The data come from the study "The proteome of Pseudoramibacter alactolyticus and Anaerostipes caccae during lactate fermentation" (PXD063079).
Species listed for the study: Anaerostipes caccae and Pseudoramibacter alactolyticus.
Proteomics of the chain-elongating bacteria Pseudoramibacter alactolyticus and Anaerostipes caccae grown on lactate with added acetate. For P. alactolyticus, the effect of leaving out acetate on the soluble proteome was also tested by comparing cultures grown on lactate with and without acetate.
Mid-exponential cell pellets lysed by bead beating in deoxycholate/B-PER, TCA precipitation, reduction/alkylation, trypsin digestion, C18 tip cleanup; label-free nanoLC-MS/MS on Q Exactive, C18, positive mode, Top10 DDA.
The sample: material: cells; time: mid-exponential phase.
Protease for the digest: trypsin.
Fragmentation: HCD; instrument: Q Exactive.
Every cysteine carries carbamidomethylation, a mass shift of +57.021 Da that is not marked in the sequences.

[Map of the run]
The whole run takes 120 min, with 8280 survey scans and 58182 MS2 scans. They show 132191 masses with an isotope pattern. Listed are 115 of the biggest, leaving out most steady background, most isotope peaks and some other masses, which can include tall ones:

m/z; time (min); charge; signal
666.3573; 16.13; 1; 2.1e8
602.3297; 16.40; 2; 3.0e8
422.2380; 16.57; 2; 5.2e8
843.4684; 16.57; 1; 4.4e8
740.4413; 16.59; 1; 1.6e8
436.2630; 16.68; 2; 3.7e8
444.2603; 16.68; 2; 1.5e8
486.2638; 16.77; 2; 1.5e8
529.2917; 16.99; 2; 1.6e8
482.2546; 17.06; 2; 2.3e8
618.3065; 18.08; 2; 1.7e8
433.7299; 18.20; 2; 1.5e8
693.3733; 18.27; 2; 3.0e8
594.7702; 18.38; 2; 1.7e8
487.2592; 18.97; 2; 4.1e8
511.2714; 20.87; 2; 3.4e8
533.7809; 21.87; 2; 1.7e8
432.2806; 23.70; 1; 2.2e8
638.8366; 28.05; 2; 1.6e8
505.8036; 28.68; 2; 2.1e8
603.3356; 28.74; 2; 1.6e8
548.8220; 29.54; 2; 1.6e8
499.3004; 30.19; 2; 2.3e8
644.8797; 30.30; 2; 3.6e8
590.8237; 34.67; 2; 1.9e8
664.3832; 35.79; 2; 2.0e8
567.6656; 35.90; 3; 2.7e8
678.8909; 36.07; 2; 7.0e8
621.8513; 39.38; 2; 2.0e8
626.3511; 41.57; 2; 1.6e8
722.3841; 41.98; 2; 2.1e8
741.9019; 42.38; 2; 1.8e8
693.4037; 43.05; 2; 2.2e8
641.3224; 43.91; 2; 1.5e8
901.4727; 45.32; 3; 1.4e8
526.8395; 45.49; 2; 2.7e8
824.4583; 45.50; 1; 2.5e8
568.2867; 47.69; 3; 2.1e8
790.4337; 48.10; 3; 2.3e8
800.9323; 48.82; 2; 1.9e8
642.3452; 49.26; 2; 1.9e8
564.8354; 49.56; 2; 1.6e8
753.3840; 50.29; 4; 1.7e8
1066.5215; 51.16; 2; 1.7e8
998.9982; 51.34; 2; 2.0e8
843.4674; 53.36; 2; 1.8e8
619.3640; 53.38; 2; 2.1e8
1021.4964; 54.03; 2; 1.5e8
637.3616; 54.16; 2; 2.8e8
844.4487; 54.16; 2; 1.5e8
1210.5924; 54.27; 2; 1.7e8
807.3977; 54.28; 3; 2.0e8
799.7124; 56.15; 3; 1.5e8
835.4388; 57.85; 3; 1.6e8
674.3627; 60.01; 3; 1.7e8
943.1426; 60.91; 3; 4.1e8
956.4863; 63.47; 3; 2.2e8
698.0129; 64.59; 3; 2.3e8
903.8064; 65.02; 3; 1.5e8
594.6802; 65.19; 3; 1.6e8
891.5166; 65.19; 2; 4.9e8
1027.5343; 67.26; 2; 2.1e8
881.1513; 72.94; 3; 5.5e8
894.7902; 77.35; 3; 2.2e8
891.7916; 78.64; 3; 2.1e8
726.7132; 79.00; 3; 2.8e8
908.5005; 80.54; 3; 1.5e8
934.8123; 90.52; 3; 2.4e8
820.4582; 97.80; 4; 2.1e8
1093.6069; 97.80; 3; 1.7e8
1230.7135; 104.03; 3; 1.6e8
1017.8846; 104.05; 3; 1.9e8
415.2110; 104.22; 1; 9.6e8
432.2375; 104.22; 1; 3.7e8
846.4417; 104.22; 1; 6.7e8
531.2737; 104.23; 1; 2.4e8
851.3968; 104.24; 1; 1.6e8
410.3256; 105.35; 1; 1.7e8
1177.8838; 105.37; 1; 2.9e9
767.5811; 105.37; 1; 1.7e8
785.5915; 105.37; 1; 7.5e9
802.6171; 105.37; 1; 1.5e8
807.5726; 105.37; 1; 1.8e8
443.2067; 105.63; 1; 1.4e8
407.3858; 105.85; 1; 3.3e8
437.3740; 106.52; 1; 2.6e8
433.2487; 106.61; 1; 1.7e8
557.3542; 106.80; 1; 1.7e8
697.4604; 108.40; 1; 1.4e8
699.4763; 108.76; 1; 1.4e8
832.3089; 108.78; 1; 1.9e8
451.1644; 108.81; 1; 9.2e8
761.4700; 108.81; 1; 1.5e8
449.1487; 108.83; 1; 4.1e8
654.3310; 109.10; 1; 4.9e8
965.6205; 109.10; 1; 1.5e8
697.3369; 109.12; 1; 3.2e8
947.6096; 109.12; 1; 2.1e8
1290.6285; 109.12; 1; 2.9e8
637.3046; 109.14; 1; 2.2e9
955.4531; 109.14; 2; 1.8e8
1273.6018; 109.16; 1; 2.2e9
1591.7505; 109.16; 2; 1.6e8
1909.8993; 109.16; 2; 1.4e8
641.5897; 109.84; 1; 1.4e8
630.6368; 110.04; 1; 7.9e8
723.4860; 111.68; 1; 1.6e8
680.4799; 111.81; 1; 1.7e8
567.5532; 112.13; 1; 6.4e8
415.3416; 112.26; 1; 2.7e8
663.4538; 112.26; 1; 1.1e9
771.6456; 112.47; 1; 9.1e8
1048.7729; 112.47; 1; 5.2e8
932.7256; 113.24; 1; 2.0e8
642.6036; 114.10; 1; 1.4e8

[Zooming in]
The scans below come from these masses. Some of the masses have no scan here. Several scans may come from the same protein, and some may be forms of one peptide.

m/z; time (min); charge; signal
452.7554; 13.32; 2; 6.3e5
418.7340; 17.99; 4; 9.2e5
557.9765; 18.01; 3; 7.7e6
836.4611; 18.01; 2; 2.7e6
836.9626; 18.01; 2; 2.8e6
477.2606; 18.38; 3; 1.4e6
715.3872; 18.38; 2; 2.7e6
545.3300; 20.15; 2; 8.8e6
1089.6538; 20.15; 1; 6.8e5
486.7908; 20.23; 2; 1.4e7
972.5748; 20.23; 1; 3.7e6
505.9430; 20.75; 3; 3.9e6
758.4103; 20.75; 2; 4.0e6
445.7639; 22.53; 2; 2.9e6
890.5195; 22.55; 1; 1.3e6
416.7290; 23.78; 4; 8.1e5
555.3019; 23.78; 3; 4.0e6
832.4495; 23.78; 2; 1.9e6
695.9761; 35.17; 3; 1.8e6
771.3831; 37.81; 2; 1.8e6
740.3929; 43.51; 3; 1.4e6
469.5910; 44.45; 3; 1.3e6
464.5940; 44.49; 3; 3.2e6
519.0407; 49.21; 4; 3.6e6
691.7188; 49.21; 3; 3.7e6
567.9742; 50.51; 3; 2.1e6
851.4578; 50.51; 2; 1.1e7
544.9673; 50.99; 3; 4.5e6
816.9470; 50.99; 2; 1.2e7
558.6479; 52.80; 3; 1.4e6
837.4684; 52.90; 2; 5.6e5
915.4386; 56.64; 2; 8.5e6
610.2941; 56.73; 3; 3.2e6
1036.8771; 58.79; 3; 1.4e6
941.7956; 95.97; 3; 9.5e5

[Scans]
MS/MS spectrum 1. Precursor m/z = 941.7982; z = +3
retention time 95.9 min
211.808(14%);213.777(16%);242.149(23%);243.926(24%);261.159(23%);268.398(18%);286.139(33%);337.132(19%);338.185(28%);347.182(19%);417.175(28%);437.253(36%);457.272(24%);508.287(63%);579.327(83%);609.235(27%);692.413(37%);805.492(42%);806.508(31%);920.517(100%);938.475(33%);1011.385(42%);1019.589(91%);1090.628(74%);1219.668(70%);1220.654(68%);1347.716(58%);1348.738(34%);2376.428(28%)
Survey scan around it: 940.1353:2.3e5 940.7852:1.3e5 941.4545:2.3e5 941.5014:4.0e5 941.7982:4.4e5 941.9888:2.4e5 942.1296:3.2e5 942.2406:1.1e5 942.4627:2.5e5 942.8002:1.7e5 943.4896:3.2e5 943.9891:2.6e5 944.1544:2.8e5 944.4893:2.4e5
Marked peaks:
ion	m/z
y(2) +YR	338.185
y(3) +V	437.253
y(4) +A	508.287
y(5) +A	579.327
y(6) +L	692.413
y(7) +L	805.492
y(8) +D	920.517
y(9) +V	1019.589
y(10) +A	1090.628
y(11) +E	1219.668
y(12) +Q	1347.716
b(5)	609.235
b(9)-H2O	1011.385
int AAV	242.149
int IF	261.159
int AVD	286.139
Candidate: QYDMAFDASIFSVQEAVDLLAAVYR via the M+1 peak, 0.99
Protein: Cytidylate kinase (HMP0721_0230, E6MDZ7)

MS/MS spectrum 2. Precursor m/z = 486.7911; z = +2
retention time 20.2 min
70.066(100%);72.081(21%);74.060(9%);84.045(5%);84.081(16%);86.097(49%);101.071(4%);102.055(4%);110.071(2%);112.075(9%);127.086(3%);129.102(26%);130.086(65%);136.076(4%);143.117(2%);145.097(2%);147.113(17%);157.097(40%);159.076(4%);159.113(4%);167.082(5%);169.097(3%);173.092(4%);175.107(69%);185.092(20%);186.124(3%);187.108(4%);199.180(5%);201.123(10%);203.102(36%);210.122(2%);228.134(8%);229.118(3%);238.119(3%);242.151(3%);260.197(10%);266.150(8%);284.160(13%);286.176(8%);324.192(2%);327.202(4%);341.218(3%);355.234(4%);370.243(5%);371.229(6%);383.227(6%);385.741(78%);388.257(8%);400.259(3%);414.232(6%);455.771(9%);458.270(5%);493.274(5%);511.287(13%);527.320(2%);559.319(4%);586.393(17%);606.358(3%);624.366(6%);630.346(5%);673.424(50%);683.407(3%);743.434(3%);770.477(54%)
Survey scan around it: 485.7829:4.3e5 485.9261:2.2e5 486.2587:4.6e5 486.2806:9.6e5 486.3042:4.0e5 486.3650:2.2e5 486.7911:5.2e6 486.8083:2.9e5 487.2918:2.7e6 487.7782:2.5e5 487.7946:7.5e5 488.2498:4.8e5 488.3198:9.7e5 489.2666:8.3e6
Marked peaks:
ion	m/z
y(1) +K	147.113
y(2) +I	260.197
y(3) +Q	388.257
y(5) +VV	586.393
y(6) +S	673.424
y(7) +P	770.477
y(7)²⁺	385.741
b(2) +TT	203.102
y(1)-H2O	129.102
y(1)-NH3	130.086
y(3)-H2O	370.243
y(3)-NH3	371.229
b(2)-H2O	185.092
a(1)	74.060
a(2)	175.107
int SV-CO	159.113
int SV-H2O	169.097
int SV	187.108
int VQ	228.134
int QI	242.151
int PSV-H2O	266.150
int PSV	284.160
int SVV	286.176
int VVQ	327.202
int VQI	341.218
int PSVV	383.227
int SVVQ	414.232
int PSVVQ	511.287
P immonium	70.066
V immonium	72.081
Q-NH3 immonium	84.045
K-NH3 immonium	84.081
L/I immonium	86.097
Q immonium	101.071
Candidate: TTPSVVQIK, 0.99
Protein: Chaperone protein DnaK (dnaK, E6MK02)

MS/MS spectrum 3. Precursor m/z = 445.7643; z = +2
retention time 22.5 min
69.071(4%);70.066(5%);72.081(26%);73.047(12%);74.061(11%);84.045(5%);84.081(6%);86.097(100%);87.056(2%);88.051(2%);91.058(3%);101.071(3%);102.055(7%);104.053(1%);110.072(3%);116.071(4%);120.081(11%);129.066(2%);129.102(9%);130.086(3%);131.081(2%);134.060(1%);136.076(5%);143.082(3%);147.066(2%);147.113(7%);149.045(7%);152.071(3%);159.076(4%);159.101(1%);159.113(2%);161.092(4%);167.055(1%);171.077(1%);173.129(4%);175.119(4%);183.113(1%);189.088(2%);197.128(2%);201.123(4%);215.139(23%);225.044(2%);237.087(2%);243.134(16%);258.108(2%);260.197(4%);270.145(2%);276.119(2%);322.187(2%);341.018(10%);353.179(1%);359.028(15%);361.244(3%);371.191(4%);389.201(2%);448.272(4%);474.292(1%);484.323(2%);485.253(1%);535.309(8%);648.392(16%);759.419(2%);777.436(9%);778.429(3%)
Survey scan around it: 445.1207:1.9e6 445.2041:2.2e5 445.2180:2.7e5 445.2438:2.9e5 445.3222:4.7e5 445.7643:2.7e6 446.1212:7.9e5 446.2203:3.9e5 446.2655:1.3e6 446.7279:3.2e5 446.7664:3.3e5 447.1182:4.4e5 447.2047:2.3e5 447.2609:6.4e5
Marked peaks:
ion	m/z
y(1) +K	147.113
y(2) +L	260.197
y(3) +T	361.244
y(4) +S	448.272
y(5) +S	535.309
y(6) +L	648.392
y(7) +E	777.436
b(2) +IE	243.134
y(1)-H2O	129.102
y(1)-NH3	130.086
y(7)-H2O	759.419
a(2)	215.139
int ST-CO	161.092
int ST-H2O	171.077
int LS-CO	173.129
int LS-H2O	183.113
int ST	189.088
int LS	201.123
int SST-H2O	258.108
int SST	276.119
int LSST	389.201
T immonium	74.061
E-H2O immonium	84.045
K-NH3 immonium	84.081
L/I immonium	86.097
E immonium	102.055
Candidate: IELSSTLK, 0.99
Protein: Chaperone protein DnaK (dnaK, E6MK02)

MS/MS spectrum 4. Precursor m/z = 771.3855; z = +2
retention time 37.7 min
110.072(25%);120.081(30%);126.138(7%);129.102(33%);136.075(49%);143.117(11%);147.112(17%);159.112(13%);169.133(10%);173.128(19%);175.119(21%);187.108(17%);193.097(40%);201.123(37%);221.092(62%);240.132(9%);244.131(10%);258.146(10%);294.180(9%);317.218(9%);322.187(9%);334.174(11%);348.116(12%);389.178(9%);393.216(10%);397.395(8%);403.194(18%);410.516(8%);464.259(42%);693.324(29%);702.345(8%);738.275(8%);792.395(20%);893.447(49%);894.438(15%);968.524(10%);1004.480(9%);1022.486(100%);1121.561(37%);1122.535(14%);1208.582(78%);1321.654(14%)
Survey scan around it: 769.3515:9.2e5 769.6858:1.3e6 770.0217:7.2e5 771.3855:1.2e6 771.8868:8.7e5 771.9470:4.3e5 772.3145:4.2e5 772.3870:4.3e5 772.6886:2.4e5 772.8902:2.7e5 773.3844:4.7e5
Marked peaks:
ion	m/z
y(1) +R	175.119
y(2) +F	322.187
y(4) +AA	464.259
y(6) +ND	693.324
y(7) +V	792.395
y(8) +T	893.447
y(9) +E	1022.486
y(10) +V	1121.561
y(11) +S	1208.582
y(12) +I	1321.654
b(2) +GY	221.092
b(3) +I	334.174
y(9)-H2O	1004.480
b(4)-H2O	403.194
a(2)	193.097
int SV-CO	159.112
int IS-CO	173.128
int SV	187.108
int IS	201.123
F immonium	120.081
Y immonium	136.075
Candidate: GYISVETVNDAAFR, 0.99
Protein: Cytidylate kinase (HMP0721_0230, E6MDZ7)

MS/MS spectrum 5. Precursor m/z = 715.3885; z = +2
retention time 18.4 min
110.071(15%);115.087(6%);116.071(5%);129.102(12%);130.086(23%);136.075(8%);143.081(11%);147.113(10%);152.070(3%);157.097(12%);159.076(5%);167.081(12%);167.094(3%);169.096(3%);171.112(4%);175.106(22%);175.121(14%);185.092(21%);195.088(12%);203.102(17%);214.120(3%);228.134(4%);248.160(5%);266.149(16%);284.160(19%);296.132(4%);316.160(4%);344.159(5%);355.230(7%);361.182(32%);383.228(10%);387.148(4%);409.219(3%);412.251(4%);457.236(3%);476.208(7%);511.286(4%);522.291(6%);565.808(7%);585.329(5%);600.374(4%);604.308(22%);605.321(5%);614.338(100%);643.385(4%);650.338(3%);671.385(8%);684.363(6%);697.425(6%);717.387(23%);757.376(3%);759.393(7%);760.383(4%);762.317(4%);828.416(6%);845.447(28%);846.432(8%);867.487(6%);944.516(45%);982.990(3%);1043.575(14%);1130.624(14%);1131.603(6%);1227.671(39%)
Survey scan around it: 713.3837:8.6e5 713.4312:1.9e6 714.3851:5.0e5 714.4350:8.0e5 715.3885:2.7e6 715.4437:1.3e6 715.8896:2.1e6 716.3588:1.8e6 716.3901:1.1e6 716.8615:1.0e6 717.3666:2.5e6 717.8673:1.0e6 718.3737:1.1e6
Compared with scan 2, this peptide measures about 457.19 Da heavier. The peaks in common include scan 2's b(2). Shifted by that mass: scan 2's y(1) to 604.308 (y(5) here), y(2) to 717.387 (y(6) here), y(3) to 845.447 (y(7) here), y(5) to 1043.575 (y(9) here), y(6) to 1130.624 (y(10) here).
Marked peaks:
ion	m/z
y(1) +R	175.121
y(3) +GE	361.182
y(4) +D	476.208
y(5) +K	604.308
y(6) +I	717.387
y(7) +Q	845.447
y(8) +V	944.516
y(9) +V	1043.575
y(9)²⁺	522.291
y(10) +S	1130.624
y(10)²⁺	565.808
y(11) +P	1227.671
y(11)²⁺	614.338
b(2) +TT	203.102
b(6)	585.329
y(3)-NH3	344.159
y(7)-NH3	828.416
b(2)-H2O	185.092
a(2)	175.106
int VQ	228.134
int PSV-H2O	266.149
int PSV	284.160
int PSVV	383.228
int PSVVQ	511.286
Candidate: TTPSVVQIKDGER, 0.99
Protein: Chaperone protein DnaK (dnaK, E6MK02)

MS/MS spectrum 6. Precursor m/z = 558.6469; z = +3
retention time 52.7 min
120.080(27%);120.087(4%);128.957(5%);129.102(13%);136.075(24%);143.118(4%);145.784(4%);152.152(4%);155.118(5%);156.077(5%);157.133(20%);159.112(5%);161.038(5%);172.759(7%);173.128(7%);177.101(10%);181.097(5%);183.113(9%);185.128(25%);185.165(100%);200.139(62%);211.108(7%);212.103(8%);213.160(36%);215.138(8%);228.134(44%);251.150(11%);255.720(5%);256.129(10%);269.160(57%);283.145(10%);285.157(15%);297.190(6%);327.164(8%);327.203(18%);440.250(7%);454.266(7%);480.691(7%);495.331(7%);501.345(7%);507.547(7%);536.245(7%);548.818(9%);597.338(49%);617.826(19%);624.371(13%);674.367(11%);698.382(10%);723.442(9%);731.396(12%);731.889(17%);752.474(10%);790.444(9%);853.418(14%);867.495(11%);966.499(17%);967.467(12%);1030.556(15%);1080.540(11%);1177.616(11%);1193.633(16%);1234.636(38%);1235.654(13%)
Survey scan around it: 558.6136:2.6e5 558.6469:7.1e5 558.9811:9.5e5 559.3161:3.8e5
Marked peaks:
ion	m/z
y(2) +HL	269.160
y(4) +II	495.331
y(5) +E	624.371
y(6) +K	752.474
y(7) +D	867.495
y(8) +Y	1030.556
y(9) +F	1177.616
y(10) +G	1234.636
y(10)²⁺	617.826
y(11)²⁺ +I	674.367
y(12)²⁺ +N	731.396
b(2) +VL	213.160
b(3) +N	327.203
y(2)-H2O	251.150
a(2)	185.165
int LN-CO	200.139
int LN	228.134
int NIG	285.157
F immonium	120.080
Y immonium	136.075
Candidate: VLNIGFYDKEIIHL, 0.99
Protein: Cytidylate kinase (HMP0721_0230, E6MDZ7)

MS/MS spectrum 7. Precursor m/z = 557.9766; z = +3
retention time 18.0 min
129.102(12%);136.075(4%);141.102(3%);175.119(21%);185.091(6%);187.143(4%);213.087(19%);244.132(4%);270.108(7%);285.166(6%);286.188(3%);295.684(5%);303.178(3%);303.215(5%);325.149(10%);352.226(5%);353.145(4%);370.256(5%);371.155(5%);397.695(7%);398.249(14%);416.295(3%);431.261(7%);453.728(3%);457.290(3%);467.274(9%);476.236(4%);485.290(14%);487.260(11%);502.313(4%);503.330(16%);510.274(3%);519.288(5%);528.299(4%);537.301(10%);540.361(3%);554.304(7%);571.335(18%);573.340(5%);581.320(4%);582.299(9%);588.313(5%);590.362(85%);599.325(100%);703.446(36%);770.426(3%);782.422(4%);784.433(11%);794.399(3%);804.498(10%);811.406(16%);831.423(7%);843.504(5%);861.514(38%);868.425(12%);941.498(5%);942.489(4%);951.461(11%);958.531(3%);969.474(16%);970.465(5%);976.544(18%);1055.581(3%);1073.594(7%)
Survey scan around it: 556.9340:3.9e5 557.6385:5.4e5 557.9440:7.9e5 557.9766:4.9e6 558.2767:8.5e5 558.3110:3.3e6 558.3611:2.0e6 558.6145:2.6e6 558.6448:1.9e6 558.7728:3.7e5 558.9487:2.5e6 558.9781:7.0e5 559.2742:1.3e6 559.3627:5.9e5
Marked peaks:
ion	m/z
y(1) +R	175.119
y(2) +K	303.215
y(3) +I	416.295
y(4) +S	503.330
y(5) +S	590.362
y(5)²⁺	295.684
y(6) +I	703.446
y(6)²⁺	352.226
y(7) +T	804.498
y(8) +G	861.514
y(8)²⁺	431.261
y(9) +D	976.544
y(10) +P	1073.594
y(10)²⁺	537.301
b(3) +RGA	285.166
b(4) +I	398.249
b(6) +SN	599.325
b(8) +PD	811.406
b(9) +G	868.425
b(10) +T	969.474
y(2)-NH3	286.188
y(5)-NH3	573.340
y(8)-H2O	843.504
y(9)-H2O	958.531
y(10)-H2O	1055.581
y(10)-H2O²⁺	528.299
b(5)-H2O	467.274
b(6)-H2O	581.320
b(6)-NH3	582.299
b(8)-NH3²⁺	397.695
b(10)-H2O	951.461
b(10)-H2O²⁺	476.236
a(4)	370.256
a(6)	571.335
int PD-CO	185.091
int PD	213.087
int PDG	270.108
int PDGT	371.155
Candidate: RGAISNPDGTISSIKR, 0.99
Protein: Chaperone protein DnaK (dnaK, E6MK02)

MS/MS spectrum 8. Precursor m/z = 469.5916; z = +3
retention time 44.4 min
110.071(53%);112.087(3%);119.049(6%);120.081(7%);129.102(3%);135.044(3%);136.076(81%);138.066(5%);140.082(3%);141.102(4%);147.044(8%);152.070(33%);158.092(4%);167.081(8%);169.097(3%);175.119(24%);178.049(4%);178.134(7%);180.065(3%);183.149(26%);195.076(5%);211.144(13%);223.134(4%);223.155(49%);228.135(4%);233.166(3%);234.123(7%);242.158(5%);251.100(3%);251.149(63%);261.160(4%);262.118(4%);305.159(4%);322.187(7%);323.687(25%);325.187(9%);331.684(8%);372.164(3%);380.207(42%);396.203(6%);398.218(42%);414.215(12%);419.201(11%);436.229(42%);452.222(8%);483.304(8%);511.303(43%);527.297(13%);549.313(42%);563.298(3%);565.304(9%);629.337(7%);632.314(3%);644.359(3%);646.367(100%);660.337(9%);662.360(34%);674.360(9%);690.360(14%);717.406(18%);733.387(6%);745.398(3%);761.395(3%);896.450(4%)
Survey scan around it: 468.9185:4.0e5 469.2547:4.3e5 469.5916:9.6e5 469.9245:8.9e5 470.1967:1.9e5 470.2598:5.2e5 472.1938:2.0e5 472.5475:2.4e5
Marked peaks: nothing assigned
Candidate: no reliable match

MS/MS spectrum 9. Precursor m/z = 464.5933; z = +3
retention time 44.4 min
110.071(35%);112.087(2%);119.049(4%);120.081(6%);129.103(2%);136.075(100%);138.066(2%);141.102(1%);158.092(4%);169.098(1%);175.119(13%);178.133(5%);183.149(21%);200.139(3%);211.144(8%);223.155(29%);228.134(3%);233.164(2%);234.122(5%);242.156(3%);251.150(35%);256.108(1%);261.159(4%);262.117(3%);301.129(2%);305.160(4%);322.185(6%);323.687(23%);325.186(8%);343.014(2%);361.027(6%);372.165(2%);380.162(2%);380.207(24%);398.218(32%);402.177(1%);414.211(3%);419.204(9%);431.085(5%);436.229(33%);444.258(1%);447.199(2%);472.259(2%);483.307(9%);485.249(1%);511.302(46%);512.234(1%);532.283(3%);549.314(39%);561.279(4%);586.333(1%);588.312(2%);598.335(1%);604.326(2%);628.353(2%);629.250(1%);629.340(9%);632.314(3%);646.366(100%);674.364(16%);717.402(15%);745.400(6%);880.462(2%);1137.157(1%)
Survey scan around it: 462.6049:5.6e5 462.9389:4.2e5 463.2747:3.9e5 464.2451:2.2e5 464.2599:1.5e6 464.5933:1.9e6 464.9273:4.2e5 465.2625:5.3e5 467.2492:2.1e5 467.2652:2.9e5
Marked peaks:
ion	m/z
y(1) +R	175.119
y(2) +F	322.185
y(3) +N	436.229
y(4) +L	549.314
y(5) +P	646.366
y(5)²⁺	323.687
y(6) +A	717.402
y(7) +Y	880.462
b(2) +HI	251.150
b(3) +F	398.218
b(4) +I	511.302
b(5) +Y	674.364
b(6) +A	745.400
y(1)-NH3	158.092
y(2)-NH3	305.160
y(3)-NH3	419.204
y(4)-NH3	532.283
y(5)-NH3	629.340
b(3)-H2O	380.207
a(2)	223.155
a(4)	483.307
int AP-CO	141.102
int AP	169.098
int PL-CO	183.149
int LN-CO	200.139
int PL	211.144
int LN	228.134
int IF-CO	233.164
int NF-CO	234.122
int IF	261.159
int NF	262.117
int PLN	325.186
H immonium	110.071
R-NH3 immonium	112.087
F immonium	120.081
Y immonium	136.075
Candidate: HIFIYAPLNFR via the M+1 peak, 0.99
Protein: Cytidylate kinase (HMP0721_0230, E6MDZ7)

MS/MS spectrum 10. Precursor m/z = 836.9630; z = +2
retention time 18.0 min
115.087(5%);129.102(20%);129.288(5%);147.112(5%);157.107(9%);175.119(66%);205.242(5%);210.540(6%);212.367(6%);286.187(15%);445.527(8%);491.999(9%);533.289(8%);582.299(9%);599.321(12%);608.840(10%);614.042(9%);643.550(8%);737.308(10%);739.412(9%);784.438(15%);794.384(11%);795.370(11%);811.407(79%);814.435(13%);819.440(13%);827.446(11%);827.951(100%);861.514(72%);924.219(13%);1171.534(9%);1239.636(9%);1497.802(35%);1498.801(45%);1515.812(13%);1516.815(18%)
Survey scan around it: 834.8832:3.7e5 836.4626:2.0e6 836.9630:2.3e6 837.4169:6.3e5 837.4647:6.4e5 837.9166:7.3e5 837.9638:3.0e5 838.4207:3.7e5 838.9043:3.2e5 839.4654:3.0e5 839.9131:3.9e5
Marked peaks:
ion	m/z
y(1) +R	175.119
y(8)	861.514
y(15)	1515.812
b(6)	599.321
b(8) +PD	811.407
b(15)	1497.802
y(1)-H2O	157.107
y(2)-NH3	286.187
b(6)-NH3	582.299
b(8)-NH3	794.384
precursor-NH3²⁺	827.951
b(15) M+1	1498.801
y(15) M+1	1516.815
Candidate: RGAISNPDGTISSIKR via the M+1 peak, 0.90
Protein: Chaperone protein DnaK (dnaK, E6MK02)

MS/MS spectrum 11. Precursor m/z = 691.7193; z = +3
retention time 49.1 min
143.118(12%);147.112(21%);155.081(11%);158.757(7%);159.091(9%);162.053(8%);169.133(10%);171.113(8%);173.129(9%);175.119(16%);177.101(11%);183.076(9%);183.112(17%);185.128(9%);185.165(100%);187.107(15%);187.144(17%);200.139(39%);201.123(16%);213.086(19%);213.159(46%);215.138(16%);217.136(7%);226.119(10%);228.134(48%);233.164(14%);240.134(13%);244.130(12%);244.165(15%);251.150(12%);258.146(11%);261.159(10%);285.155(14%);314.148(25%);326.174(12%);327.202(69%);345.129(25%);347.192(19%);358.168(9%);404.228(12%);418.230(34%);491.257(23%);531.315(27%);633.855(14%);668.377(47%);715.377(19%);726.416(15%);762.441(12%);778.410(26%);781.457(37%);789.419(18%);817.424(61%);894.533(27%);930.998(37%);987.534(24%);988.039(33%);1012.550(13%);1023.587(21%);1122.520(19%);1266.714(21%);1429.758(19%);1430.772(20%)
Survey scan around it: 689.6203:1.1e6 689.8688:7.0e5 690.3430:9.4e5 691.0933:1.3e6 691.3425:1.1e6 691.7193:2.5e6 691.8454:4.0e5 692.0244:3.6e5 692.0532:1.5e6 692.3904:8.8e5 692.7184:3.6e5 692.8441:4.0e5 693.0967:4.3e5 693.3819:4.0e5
Compared with scan 6, this peptide measures about 399.22 Da heavier. The peaks in common include that scan's b(2) and b(3). Shifted by that mass: scan 6's y(2) to 668.377 (y(6) here), y(4) to 894.533 (y(8) here), y(5) to 1023.587 (y(9) here), y(7) to 1266.714 (y(11) here), y(8) to 1429.758 (y(12) here).
Marked peaks:
ion	m/z
y(1) +K	147.112
y(3) +AE	347.192
y(4) +A	418.230
y(5) +L	531.315
y(6) +H	668.377
y(7) +I	781.457
y(8) +I	894.533
y(9) +E	1023.587
y(11) +DK	1266.714
y(11)²⁺	633.855
y(12) +Y	1429.758
y(12)²⁺	715.377
y(14)²⁺ +GF	817.424
y(16)²⁺ +NI	930.998
y(17)²⁺ +L	987.534
b(2) +VL	213.159
b(3) +N	327.202
y(2)-H2O	258.146
y(6)-NH3²⁺	326.174
b(7)-H2O	789.419
a(2)	185.165
int IG-CO	143.118
int IG	171.113
int LA	185.128
int LN-CO	200.139
int LN	228.134
int DK	244.130
int IH	251.150
int NIG	285.155
y(17)²⁺ M+1	988.039
y(12) M+1	1430.772
Candidate: VLNIGFYDKEIIHLAAEK, 0.99
Protein: Cytidylate kinase (HMP0721_0230, E6MDZ7)

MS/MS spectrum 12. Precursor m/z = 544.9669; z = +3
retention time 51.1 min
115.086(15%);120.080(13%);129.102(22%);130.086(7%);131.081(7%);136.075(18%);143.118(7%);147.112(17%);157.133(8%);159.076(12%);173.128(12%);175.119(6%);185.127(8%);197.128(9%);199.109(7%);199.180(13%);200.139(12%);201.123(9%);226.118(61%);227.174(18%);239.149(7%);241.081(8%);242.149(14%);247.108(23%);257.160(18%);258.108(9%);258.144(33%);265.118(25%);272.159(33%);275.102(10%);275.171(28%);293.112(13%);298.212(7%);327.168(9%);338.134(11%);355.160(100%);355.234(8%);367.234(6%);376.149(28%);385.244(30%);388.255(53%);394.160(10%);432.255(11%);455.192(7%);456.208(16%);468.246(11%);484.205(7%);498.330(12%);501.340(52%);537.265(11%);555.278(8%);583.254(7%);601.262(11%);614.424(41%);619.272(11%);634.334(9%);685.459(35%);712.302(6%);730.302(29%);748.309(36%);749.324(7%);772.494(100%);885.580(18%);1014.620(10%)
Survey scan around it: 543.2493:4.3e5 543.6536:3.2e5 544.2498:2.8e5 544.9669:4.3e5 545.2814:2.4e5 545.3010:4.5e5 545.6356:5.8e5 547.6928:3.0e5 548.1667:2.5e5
Marked peaks:
ion	m/z
y(1) +K	147.112
y(2) +Q	275.171
y(3) +L	388.255
y(4) +I	501.340
y(5) +I	614.424
y(6) +A	685.459
y(7) +S	772.494
y(8) +I	885.580
y(9) +E	1014.620
b(2) +EY	293.112
b(3) +T	394.160
b(5) +PQ	619.272
b(6) +E	748.309
y(1)-H2O	129.102
y(1)-NH3	130.086
y(2)-H2O	257.160
y(2)-NH3	258.144
b(2)-H2O	275.102
b(3)-H2O	376.149
b(5)-H2O	601.262
b(6)-H2O	730.302
a(2)	265.118
int SA-CO	131.081
int AI-CO	157.133
int SA	159.076
int IS-CO	173.128
int AI	185.127
int TP	199.109
int II-CO	199.180
int IS	201.123
int PQ	226.118
int II	227.174
int LQ	242.149
int QE	258.108
int ISA	272.159
int AII	298.212
int TPQ	327.168
int PQE	355.160
int ILQ	355.234
int ISAI	385.244
int TPQE	456.208
int PQEI	468.246
int PQEIS	555.278
Y immonium	136.075
Candidate: EYTPQEISAIILQK, 0.99
Protein: Chaperone protein DnaK (dnaK, E6MK02)

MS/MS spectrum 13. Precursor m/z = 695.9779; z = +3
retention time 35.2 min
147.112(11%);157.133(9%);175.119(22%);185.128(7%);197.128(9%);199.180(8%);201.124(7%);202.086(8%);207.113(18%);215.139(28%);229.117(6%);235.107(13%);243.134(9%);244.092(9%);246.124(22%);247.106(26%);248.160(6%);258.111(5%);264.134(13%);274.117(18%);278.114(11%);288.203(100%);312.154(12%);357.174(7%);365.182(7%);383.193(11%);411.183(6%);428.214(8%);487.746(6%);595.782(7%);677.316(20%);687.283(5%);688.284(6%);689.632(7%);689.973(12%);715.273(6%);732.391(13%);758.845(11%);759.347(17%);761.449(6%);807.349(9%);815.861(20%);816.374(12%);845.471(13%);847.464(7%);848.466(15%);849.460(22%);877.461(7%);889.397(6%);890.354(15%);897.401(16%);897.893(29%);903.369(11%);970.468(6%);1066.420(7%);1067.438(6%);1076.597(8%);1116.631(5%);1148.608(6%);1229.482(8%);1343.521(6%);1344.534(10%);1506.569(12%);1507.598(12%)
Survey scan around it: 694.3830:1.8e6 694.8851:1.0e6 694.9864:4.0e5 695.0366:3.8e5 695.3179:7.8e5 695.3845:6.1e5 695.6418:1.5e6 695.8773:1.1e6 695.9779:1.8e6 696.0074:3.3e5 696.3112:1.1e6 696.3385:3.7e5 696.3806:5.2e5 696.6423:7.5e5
Marked peaks:
ion	m/z
y(1) +R	175.119
y(2) +L	288.203
y(7)²⁺	487.746
y(9)²⁺ +TD	595.782
y(10)²⁺ +Y	677.316
y(11)²⁺ +Y	758.845
y(12)²⁺ +N	815.861
y(13)²⁺ +Y	897.401
y(12)-NH3²⁺	807.349
b(2)-H2O	274.117
b(5)-NH3	715.273
b(13)-H2O²⁺	890.354
a(2)	264.134
precursor-H2O³⁺	689.632
precursor-NH3³⁺	689.973
y(11)²⁺ M+1	759.347
Candidate: QYYNYYTDRDWNDLR via the M+1 peak, 0.99
Protein: Cytidylate kinase (HMP0721_0230, E6MDZ7)

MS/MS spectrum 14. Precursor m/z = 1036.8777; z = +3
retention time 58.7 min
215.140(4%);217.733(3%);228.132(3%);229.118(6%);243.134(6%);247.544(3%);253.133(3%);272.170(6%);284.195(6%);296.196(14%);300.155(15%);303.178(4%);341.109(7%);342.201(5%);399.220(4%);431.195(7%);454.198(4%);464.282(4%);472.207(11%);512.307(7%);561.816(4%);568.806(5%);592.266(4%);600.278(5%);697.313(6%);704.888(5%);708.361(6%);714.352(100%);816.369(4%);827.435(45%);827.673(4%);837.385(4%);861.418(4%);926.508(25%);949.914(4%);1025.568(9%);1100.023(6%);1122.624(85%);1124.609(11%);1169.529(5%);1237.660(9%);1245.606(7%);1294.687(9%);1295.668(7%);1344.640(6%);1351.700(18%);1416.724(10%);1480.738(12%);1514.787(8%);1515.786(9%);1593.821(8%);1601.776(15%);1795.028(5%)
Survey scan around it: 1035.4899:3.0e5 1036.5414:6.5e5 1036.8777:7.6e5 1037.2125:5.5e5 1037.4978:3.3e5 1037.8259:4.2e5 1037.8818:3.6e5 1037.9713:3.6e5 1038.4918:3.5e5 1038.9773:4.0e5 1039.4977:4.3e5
Marked peaks:
ion	m/z
y(3) +GAR	303.178
y(7)	714.352
y(8) +I	827.435
y(9) +V	926.508
y(10) +V	1025.568
y(11) +P	1122.624
y(11)²⁺	561.816
y(12) +D	1237.660
y(14) +GG	1351.700
y(15) +E	1480.738
y(16) +L	1593.821
b(3) +IIG	284.195
b(5) +ID	512.307
b(12)	1245.606
b(15) +VAV	1514.787
y(6)-NH3	600.278
int LE-CO	215.140
int ID	229.118
int LE	243.134
int PVV	296.196
int LEG	300.155
int IDL	342.201
int IGID	399.220
b(15) M+1	1515.786
Candidate: IIGIDLGTTNSCVAVLEGGDPVVIPNAEGAR via the M+1 peak, 0.90
Protein: Chaperone protein DnaK (dnaK, E6MK02)

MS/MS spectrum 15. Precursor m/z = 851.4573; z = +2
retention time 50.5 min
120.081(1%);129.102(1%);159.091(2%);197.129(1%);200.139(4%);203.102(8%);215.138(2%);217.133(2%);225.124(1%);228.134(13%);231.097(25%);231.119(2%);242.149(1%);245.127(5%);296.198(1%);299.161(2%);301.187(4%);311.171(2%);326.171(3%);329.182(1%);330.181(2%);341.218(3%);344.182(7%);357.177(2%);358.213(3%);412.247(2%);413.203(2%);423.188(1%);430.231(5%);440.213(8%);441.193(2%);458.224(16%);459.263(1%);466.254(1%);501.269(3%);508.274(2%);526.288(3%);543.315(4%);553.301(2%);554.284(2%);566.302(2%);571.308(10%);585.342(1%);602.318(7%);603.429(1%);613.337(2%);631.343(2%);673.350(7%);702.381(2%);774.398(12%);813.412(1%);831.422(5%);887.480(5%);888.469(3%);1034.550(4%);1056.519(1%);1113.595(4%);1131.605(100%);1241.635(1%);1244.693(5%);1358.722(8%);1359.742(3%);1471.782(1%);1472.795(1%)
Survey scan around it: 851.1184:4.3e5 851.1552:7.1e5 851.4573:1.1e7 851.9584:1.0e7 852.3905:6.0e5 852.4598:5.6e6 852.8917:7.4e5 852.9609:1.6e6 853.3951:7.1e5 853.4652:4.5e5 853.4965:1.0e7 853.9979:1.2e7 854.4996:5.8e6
Marked peaks:
ion	m/z
y(3) +GPK	301.187
y(4) +E	430.231
y(5) +A	501.269
y(6) +T	602.318
y(7) +A	673.350
y(8) +T	774.398
y(9) +I	887.480
y(10) +F	1034.550
y(11) +P	1131.605
y(11)²⁺	566.302
y(12) +L	1244.693
y(13) +N	1358.722
b(2) +TE	231.097
b(3) +I	344.182
b(4) +N	458.224
b(5) +L	571.308
y(1)-H2O	129.102
y(4)-NH3	413.203
y(11)-H2O	1113.595
b(3)-H2O	326.171
b(4)-H2O	440.213
b(4)-NH3	441.193
b(5)-H2O	553.301
b(5)-NH3	554.284
a(2)	203.102
a(5)	543.315
int IT-H2O	197.129
int IN-CO	200.139
int IT	215.138
int PF-CO	217.133
int IN	228.134
int PF	245.127
int INL	341.218
int EIN	357.177
int LPF	358.213
int PFIT	459.263
int PFITAT	631.343
F immonium	120.081
Candidate: TEINLPFITATAEGPK, 0.99
Protein: Chaperone protein DnaK (dnaK, E6MK02)

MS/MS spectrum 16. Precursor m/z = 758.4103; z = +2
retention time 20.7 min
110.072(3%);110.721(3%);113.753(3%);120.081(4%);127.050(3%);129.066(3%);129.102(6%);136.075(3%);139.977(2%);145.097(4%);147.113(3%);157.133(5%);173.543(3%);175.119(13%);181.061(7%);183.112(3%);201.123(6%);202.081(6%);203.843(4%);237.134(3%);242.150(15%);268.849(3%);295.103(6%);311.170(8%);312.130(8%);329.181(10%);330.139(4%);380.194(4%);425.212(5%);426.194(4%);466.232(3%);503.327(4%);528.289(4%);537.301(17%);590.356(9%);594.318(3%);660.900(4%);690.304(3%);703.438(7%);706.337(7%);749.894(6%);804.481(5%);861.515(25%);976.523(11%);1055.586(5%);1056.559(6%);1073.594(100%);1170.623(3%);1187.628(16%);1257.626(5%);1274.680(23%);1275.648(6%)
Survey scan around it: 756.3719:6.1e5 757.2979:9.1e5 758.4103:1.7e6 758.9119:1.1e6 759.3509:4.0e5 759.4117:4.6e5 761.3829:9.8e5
Compared with scan 7, the neutral mass is about 156.10 Da lighter. Shared peaks include that scan's y(4), y(5), y(6), y(7), y(8), y(9), y(10) and y(10)²⁺. Moved by the same mass: that scan's b(3) to 129.066 (b(2) here), b(4) to 242.150 (b(3) here).
Marked peaks:
ion	m/z
y(1) +R	175.119
y(4) +SIK	503.327
y(5) +S	590.356
y(6) +I	703.438
y(7) +T	804.481
y(8) +G	861.515
y(9) +D	976.523
y(10) +P	1073.594
y(10)²⁺	537.301
y(11) +N	1187.628
y(11)²⁺	594.318
y(12) +S	1274.680
b(2) +GA	129.066
b(3) +I	242.150
b(4) +S	329.181
y(10)-H2O	1055.586
y(10)-NH3	1056.559
y(10)-H2O²⁺	528.289
y(11)-NH3	1170.623
y(12)-NH3	1257.626
b(4)-H2O	311.170
b(5)-H2O	425.212
b(5)-NH3	426.194
precursor-NH3²⁺	749.894
int IS-H2O	183.112
int IS	201.123
int SN	202.081
Candidate: GAISNPDGTISSIKR, 0.99
Protein: Chaperone protein DnaK (dnaK, E6MK02)

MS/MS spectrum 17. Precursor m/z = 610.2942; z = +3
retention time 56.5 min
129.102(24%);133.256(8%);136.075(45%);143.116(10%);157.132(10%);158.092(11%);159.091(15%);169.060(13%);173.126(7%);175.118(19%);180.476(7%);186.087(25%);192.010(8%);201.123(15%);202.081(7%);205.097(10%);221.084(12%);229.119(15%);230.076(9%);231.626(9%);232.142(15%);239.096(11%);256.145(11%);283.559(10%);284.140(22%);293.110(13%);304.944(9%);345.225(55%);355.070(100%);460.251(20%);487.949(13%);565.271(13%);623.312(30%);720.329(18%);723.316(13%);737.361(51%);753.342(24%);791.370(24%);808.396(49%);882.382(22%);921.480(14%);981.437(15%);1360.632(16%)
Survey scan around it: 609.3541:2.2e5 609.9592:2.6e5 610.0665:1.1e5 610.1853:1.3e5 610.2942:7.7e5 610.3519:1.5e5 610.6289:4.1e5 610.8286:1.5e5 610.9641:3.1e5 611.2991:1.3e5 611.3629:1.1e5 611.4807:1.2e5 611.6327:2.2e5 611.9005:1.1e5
Marked peaks:
ion	m/z
y(1) +R	175.118
y(2) +G	232.142
y(3) +I	345.225
y(4) +D	460.251
y(5) +Y	623.312
y(6) +N	737.361
y(7) +A	808.396
y(8) +I	921.480
y(11) +FYE	1360.632
b(2) +AN	186.087
y(6)-NH3	720.329
y(7)-NH3	791.370
b(2)-NH3	169.060
a(2)	158.092
int DI-CO	201.123
int DI	229.119
int PW-CO	256.145
int PW	284.140
int PWFYE	723.316
Y immonium	136.075
W immonium	159.091
Candidate: ANPWFYEIANYDIGR, 0.99
Protein: Cytidylate kinase (HMP0721_0230, E6MDZ7)

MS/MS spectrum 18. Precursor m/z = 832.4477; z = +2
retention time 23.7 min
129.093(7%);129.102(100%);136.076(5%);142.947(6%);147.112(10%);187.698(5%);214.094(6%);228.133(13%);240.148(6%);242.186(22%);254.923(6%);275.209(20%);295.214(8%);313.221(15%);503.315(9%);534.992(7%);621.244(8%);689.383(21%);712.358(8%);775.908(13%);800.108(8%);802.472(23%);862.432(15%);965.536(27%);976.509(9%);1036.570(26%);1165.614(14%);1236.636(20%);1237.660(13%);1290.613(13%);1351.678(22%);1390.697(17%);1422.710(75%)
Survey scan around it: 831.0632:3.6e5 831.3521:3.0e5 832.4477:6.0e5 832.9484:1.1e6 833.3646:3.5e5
Marked peaks:
ion	m/z
y(1) +K	147.112
y(2) +K	275.209
y(4) +EV	503.315
y(6) +GE	689.383
y(7) +L	802.472
y(8) +Y	965.536
y(9) +A	1036.570
y(10) +E	1165.614
y(11) +A	1236.636
y(12) +D	1351.678
y(13) +A	1422.710
y(14)²⁺ +K	775.908
b(2) +LK	242.186
b(3) +A	313.221
b(8)	862.432
b(12)	1290.613
y(1)-H2O	129.102
b(3)-H2O	295.214
Y immonium	136.076
Candidate: LKADAEAYLGEEVKK, 0.99
Protein: Chaperone protein DnaK (dnaK, E6MK02)

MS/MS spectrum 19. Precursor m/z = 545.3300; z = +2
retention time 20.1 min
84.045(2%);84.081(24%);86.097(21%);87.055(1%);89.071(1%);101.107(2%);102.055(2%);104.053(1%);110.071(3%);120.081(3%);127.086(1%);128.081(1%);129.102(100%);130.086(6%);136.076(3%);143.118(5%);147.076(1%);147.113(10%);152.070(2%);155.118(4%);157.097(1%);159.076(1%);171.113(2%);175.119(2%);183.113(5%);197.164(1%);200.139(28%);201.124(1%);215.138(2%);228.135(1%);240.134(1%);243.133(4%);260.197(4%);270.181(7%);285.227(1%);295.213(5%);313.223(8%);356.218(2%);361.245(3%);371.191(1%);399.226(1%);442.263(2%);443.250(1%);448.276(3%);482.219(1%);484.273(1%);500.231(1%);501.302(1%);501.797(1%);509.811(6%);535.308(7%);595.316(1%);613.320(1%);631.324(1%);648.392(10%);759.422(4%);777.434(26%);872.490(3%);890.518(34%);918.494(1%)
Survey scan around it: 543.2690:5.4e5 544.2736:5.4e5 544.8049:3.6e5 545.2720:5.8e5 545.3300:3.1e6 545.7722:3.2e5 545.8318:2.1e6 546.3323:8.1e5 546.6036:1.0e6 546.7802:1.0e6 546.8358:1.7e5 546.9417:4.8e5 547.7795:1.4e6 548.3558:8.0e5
Relative to scan 3, this peptide measures about 199.13 Da heavier. The peaks in common include scan 3's y(1), y(2), y(3), y(4), y(5), y(6) and y(7). Shifted by that mass: scan 3's b(2) to 442.263 (b(4) here).
Marked peaks:
ion	m/z
y(1) +K	147.113
y(2) +L	260.197
y(3) +T	361.245
y(4) +S	448.276
y(5) +S	535.308
y(6) +L	648.392
y(7) +E	777.434
y(8) +I	890.518
y(9)²⁺ +K	509.811
b(2) +AK	200.139
b(3) +I	313.223
b(4) +E	442.263
y(1)-H2O	129.102
y(1)-NH3	130.086
y(7)-H2O	759.422
y(9)-NH3²⁺	501.302
b(2)-NH3	183.113
b(3)-H2O	295.213
a(3)	285.227
int LS	201.124
int TL	215.138
int IE	243.133
int IEL	356.218
int IELS	443.250
E-H2O immonium	84.045
K-NH3 immonium	84.081
L/I immonium	86.097
K immonium	101.107
E immonium	102.055
Candidate: AKIELSSTLK, 0.99
Protein: Chaperone protein DnaK (dnaK, E6MK02)

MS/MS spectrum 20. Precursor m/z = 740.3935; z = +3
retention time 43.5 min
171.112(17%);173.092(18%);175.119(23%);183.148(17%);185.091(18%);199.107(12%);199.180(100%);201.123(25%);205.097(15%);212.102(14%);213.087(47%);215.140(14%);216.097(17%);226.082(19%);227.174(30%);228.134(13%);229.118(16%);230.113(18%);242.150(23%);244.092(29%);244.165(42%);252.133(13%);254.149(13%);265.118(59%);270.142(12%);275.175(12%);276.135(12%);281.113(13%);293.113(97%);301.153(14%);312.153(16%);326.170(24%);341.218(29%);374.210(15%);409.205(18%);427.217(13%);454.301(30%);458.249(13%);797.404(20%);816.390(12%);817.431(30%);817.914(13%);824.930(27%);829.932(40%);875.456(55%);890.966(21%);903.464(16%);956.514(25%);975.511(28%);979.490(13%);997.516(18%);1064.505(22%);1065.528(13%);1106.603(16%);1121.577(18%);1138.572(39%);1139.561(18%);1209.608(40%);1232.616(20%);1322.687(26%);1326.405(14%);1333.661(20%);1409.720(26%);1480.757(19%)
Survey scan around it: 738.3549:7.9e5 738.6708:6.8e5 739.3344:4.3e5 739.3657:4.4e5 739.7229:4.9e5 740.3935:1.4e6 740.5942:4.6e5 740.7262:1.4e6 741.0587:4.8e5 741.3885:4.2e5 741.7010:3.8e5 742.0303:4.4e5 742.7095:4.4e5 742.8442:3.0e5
Marked peaks:
ion	m/z
y(2) +QK	275.175
y(9)	975.511
y(10) +Y	1138.572
y(11) +A	1209.608
y(12) +L	1322.687
y(13) +S	1409.720
y(14) +A	1480.757
y(17)²⁺ +PTA	875.456
b(2) +II	227.174
b(3) +N	341.218
y(3)-NH3²⁺	173.092
y(16)-H2O²⁺	817.914
a(2)	199.180
int AAS-H2O	212.102
int AAS	230.113
int PTA-H2O	252.133
int PTA	270.142
Candidate: IINEPTAASLAYGLEKDASQK, 0.99
Protein: Chaperone protein DnaK (dnaK, E6MK02)

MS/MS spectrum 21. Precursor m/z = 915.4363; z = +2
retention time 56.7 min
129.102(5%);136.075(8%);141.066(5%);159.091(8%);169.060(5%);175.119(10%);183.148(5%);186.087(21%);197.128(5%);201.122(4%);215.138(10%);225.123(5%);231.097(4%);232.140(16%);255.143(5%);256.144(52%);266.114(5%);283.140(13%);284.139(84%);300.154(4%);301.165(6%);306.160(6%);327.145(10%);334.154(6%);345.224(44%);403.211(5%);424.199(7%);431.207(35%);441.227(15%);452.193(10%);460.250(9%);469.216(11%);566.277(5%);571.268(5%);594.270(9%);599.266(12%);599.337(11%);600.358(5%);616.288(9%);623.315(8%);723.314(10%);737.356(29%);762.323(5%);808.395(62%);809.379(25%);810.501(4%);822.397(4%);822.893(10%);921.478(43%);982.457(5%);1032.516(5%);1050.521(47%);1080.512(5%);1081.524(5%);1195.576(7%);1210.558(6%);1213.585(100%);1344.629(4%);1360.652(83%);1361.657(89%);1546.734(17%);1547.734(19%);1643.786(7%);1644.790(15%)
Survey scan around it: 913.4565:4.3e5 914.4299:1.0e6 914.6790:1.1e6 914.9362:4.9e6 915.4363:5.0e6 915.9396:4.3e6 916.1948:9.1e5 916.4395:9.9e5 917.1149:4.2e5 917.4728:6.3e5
Marked peaks:
ion	m/z
y(1) +R	175.119
y(2) +G	232.140
y(3) +I	345.224
y(4) +D	460.250
y(5) +Y	623.315
y(6) +N	737.356
y(7) +A	808.395
y(8) +I	921.478
y(9) +E	1050.521
y(10) +Y	1213.585
y(11) +F	1360.652
y(12) +W	1546.734
y(13) +P	1643.786
y(13)²⁺	822.397
b(2) +AN	186.087
b(3) +P	283.140
b(4) +W	469.216
b(5) +F	616.288
y(9)-H2O	1032.516
y(10)-H2O	1195.576
b(2)-NH3	169.060
b(3)-NH3	266.114
b(4)-NH3	452.193
b(5)-NH3	599.266
b(6)-NH3	762.323
a(3)	255.143
a(4)	441.227
int PW-CO	256.144
int PW	284.139
int WF-CO	306.160
int WF	334.154
int PWF	431.207
int PWFY	594.270
int PWFYE	723.314
Y immonium	136.075
W immonium	159.091
y(13)²⁺ M+1	822.893
y(11) M+1	1361.657
y(12) M+1	1547.734
y(13) M+1	1644.790
Candidate: ANPWFYEIANYDIGR via the M+1 peak, 0.99
Protein: Cytidylate kinase (HMP0721_0230, E6MDZ7)

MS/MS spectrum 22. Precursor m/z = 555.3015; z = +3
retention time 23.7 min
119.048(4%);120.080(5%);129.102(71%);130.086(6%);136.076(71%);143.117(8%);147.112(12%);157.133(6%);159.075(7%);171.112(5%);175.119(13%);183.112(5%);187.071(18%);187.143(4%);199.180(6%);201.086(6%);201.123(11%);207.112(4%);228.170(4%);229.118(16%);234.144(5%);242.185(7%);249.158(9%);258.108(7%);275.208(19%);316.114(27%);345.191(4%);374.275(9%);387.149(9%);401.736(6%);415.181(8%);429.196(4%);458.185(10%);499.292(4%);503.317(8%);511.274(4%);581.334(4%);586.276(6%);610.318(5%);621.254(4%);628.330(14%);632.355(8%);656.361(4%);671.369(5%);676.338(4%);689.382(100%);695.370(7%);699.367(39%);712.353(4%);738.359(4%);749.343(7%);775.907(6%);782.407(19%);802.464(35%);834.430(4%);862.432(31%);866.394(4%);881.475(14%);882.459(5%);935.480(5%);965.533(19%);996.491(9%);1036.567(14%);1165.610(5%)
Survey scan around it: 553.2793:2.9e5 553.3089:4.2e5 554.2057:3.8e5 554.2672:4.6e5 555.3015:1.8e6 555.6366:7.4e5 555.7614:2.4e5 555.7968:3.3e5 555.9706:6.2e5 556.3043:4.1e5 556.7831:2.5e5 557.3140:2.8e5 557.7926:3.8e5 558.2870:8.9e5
Same neutral mass as scan 18, at another charge and at about the same time. Recurring here: that scan's y(2), y(4), y(6), y(7), y(8), y(9), y(10) and y(14)²⁺.
Marked peaks:
ion	m/z
y(1) +K	147.112
y(2) +K	275.208
y(3) +V	374.275
y(4) +E	503.317
y(5) +E	632.355
y(6) +G	689.382
y(6)²⁺	345.191
y(7) +L	802.464
y(7)²⁺	401.736
y(8) +Y	965.533
y(9) +A	1036.567
y(10) +E	1165.610
y(12)²⁺ +DA	676.338
y(14)²⁺ +KA	775.907
b(2) +LK	242.185
b(5) +ADA	499.292
b(6) +E	628.330
b(7) +A	699.367
b(8) +Y	862.432
y(1)-H2O	129.102
y(1)-NH3	130.086
y(6)-H2O	671.369
b(6)-H2O	610.318
a(8)	834.430
int LG-CO	143.117
int AD-CO	159.075
int LG	171.112
int AD	187.071
int AE	201.086
int EV-CO	201.123
int VK	228.170
int EV	229.118
int ADA	258.108
int DAE	316.114
int ADAE	387.149
int GEEV	415.181
int LGEE	429.196
Y immonium	136.076
Candidate: LKADAEAYLGEEVKK, 0.99
Protein: Chaperone protein DnaK (dnaK, E6MK02)

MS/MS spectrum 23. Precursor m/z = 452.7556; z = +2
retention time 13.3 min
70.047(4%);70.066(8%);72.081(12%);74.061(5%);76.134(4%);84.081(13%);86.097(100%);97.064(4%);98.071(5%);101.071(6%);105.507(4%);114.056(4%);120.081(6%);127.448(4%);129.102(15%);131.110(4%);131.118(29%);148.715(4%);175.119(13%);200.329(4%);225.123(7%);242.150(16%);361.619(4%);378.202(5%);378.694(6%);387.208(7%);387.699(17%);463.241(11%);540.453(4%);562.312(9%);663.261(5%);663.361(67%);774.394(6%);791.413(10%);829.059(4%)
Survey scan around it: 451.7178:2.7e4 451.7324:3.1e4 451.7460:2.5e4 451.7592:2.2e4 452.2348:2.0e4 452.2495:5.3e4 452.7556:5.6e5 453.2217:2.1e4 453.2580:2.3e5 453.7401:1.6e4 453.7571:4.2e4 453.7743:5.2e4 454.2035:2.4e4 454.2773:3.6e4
Marked peaks:
ion	m/z
y(1) +R	175.119
y(3) +CK	463.241
y(4) +V	562.312
y(5) +T	663.361
y(6) +Q	791.413
b(2) +IQ	242.150
y(6)-NH3	774.394
y(6)-H2O²⁺	387.208
y(6)-NH3²⁺	387.699
b(2)-NH3	225.123
V immonium	72.081
T immonium	74.061
K-NH3 immonium	84.081
L/I immonium	86.097
Q immonium	101.071
Candidate: IQTVCKR, 0.90
Protein: Cytidylate kinase (HMP0721_0230, E6MDZ7)

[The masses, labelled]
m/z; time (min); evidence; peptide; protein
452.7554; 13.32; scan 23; IQTVCKR; Cytidylate kinase (E6MDZ7)
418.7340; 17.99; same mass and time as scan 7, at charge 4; RGAISNPDGTISSIKR; dnaK
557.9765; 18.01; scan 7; RGAISNPDGTISSIKR; dnaK
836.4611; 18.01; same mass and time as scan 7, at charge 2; RGAISNPDGTISSIKR; dnaK
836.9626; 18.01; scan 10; RGAISNPDGTISSIKR via the M+1 peak; dnaK
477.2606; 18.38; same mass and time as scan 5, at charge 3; TTPSVVQIKDGER; dnaK
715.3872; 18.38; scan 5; TTPSVVQIKDGER; dnaK
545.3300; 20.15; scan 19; AKIELSSTLK; dnaK
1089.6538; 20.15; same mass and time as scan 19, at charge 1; AKIELSSTLK; dnaK
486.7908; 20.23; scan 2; TTPSVVQIK; dnaK
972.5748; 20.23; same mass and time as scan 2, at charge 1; TTPSVVQIK; dnaK
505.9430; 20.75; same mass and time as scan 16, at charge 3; GAISNPDGTISSIKR; dnaK
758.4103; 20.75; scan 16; GAISNPDGTISSIKR; dnaK
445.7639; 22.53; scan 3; IELSSTLK; dnaK
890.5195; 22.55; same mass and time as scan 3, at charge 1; IELSSTLK; dnaK
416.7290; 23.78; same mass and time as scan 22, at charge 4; LKADAEAYLGEEVKK; dnaK
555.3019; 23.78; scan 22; LKADAEAYLGEEVKK; dnaK
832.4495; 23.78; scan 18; LKADAEAYLGEEVKK; dnaK
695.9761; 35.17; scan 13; QYYNYYTDRDWNDLR via the M+1 peak; Cytidylate kinase (E6MDZ7)
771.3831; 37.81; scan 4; GYISVETVNDAAFR; Cytidylate kinase (E6MDZ7)
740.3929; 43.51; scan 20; IINEPTAASLAYGLEKDASQK; dnaK
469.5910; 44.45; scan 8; unlabelled; -
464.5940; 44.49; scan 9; HIFIYAPLNFR via the M+1 peak; Cytidylate kinase (E6MDZ7)
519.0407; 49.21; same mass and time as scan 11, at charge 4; VLNIGFYDKEIIHLAAEK; Cytidylate kinase (E6MDZ7)
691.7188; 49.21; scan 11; VLNIGFYDKEIIHLAAEK; Cytidylate kinase (E6MDZ7)
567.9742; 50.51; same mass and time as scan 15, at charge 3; TEINLPFITATAEGPK; dnaK
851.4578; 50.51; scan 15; TEINLPFITATAEGPK; dnaK
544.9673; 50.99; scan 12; EYTPQEISAIILQK; dnaK
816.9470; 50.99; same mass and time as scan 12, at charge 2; EYTPQEISAIILQK; dnaK
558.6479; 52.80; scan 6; VLNIGFYDKEIIHL; Cytidylate kinase (E6MDZ7)
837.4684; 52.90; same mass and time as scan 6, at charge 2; VLNIGFYDKEIIHL; Cytidylate kinase (E6MDZ7)
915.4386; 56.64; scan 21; ANPWFYEIANYDIGR via the M+1 peak; Cytidylate kinase (E6MDZ7)
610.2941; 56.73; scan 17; ANPWFYEIANYDIGR; Cytidylate kinase (E6MDZ7)
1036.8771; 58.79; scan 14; IIGIDLGTTNSCVAVLEGGDPVVIPNAEGAR via the M+1 peak; dnaK
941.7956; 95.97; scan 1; QYDMAFDASIFSVQEAVDLLAAVYR via the M+1 peak; Cytidylate kinase (E6MDZ7)

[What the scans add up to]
- Scans 1, 4, 6, 9, 11, 13, 17, 21 and 23: 8 peptides of Cytidylate kinase (HMP0721_0230, E6MDZ7). These scans cover residues 31-48, 64-92, 126-143 and 164-203 of its 205 residues.
- Scans 2, 3, 5, 7, 10, 12, 14, 15, 16, 18, 19, 20 and 22: 11 peptides of Chaperone protein DnaK (dnaK, E6MK02). These scans cover residues 6-49, 57-72, 86-114, 145-165 and 241-266 of its 615 residues.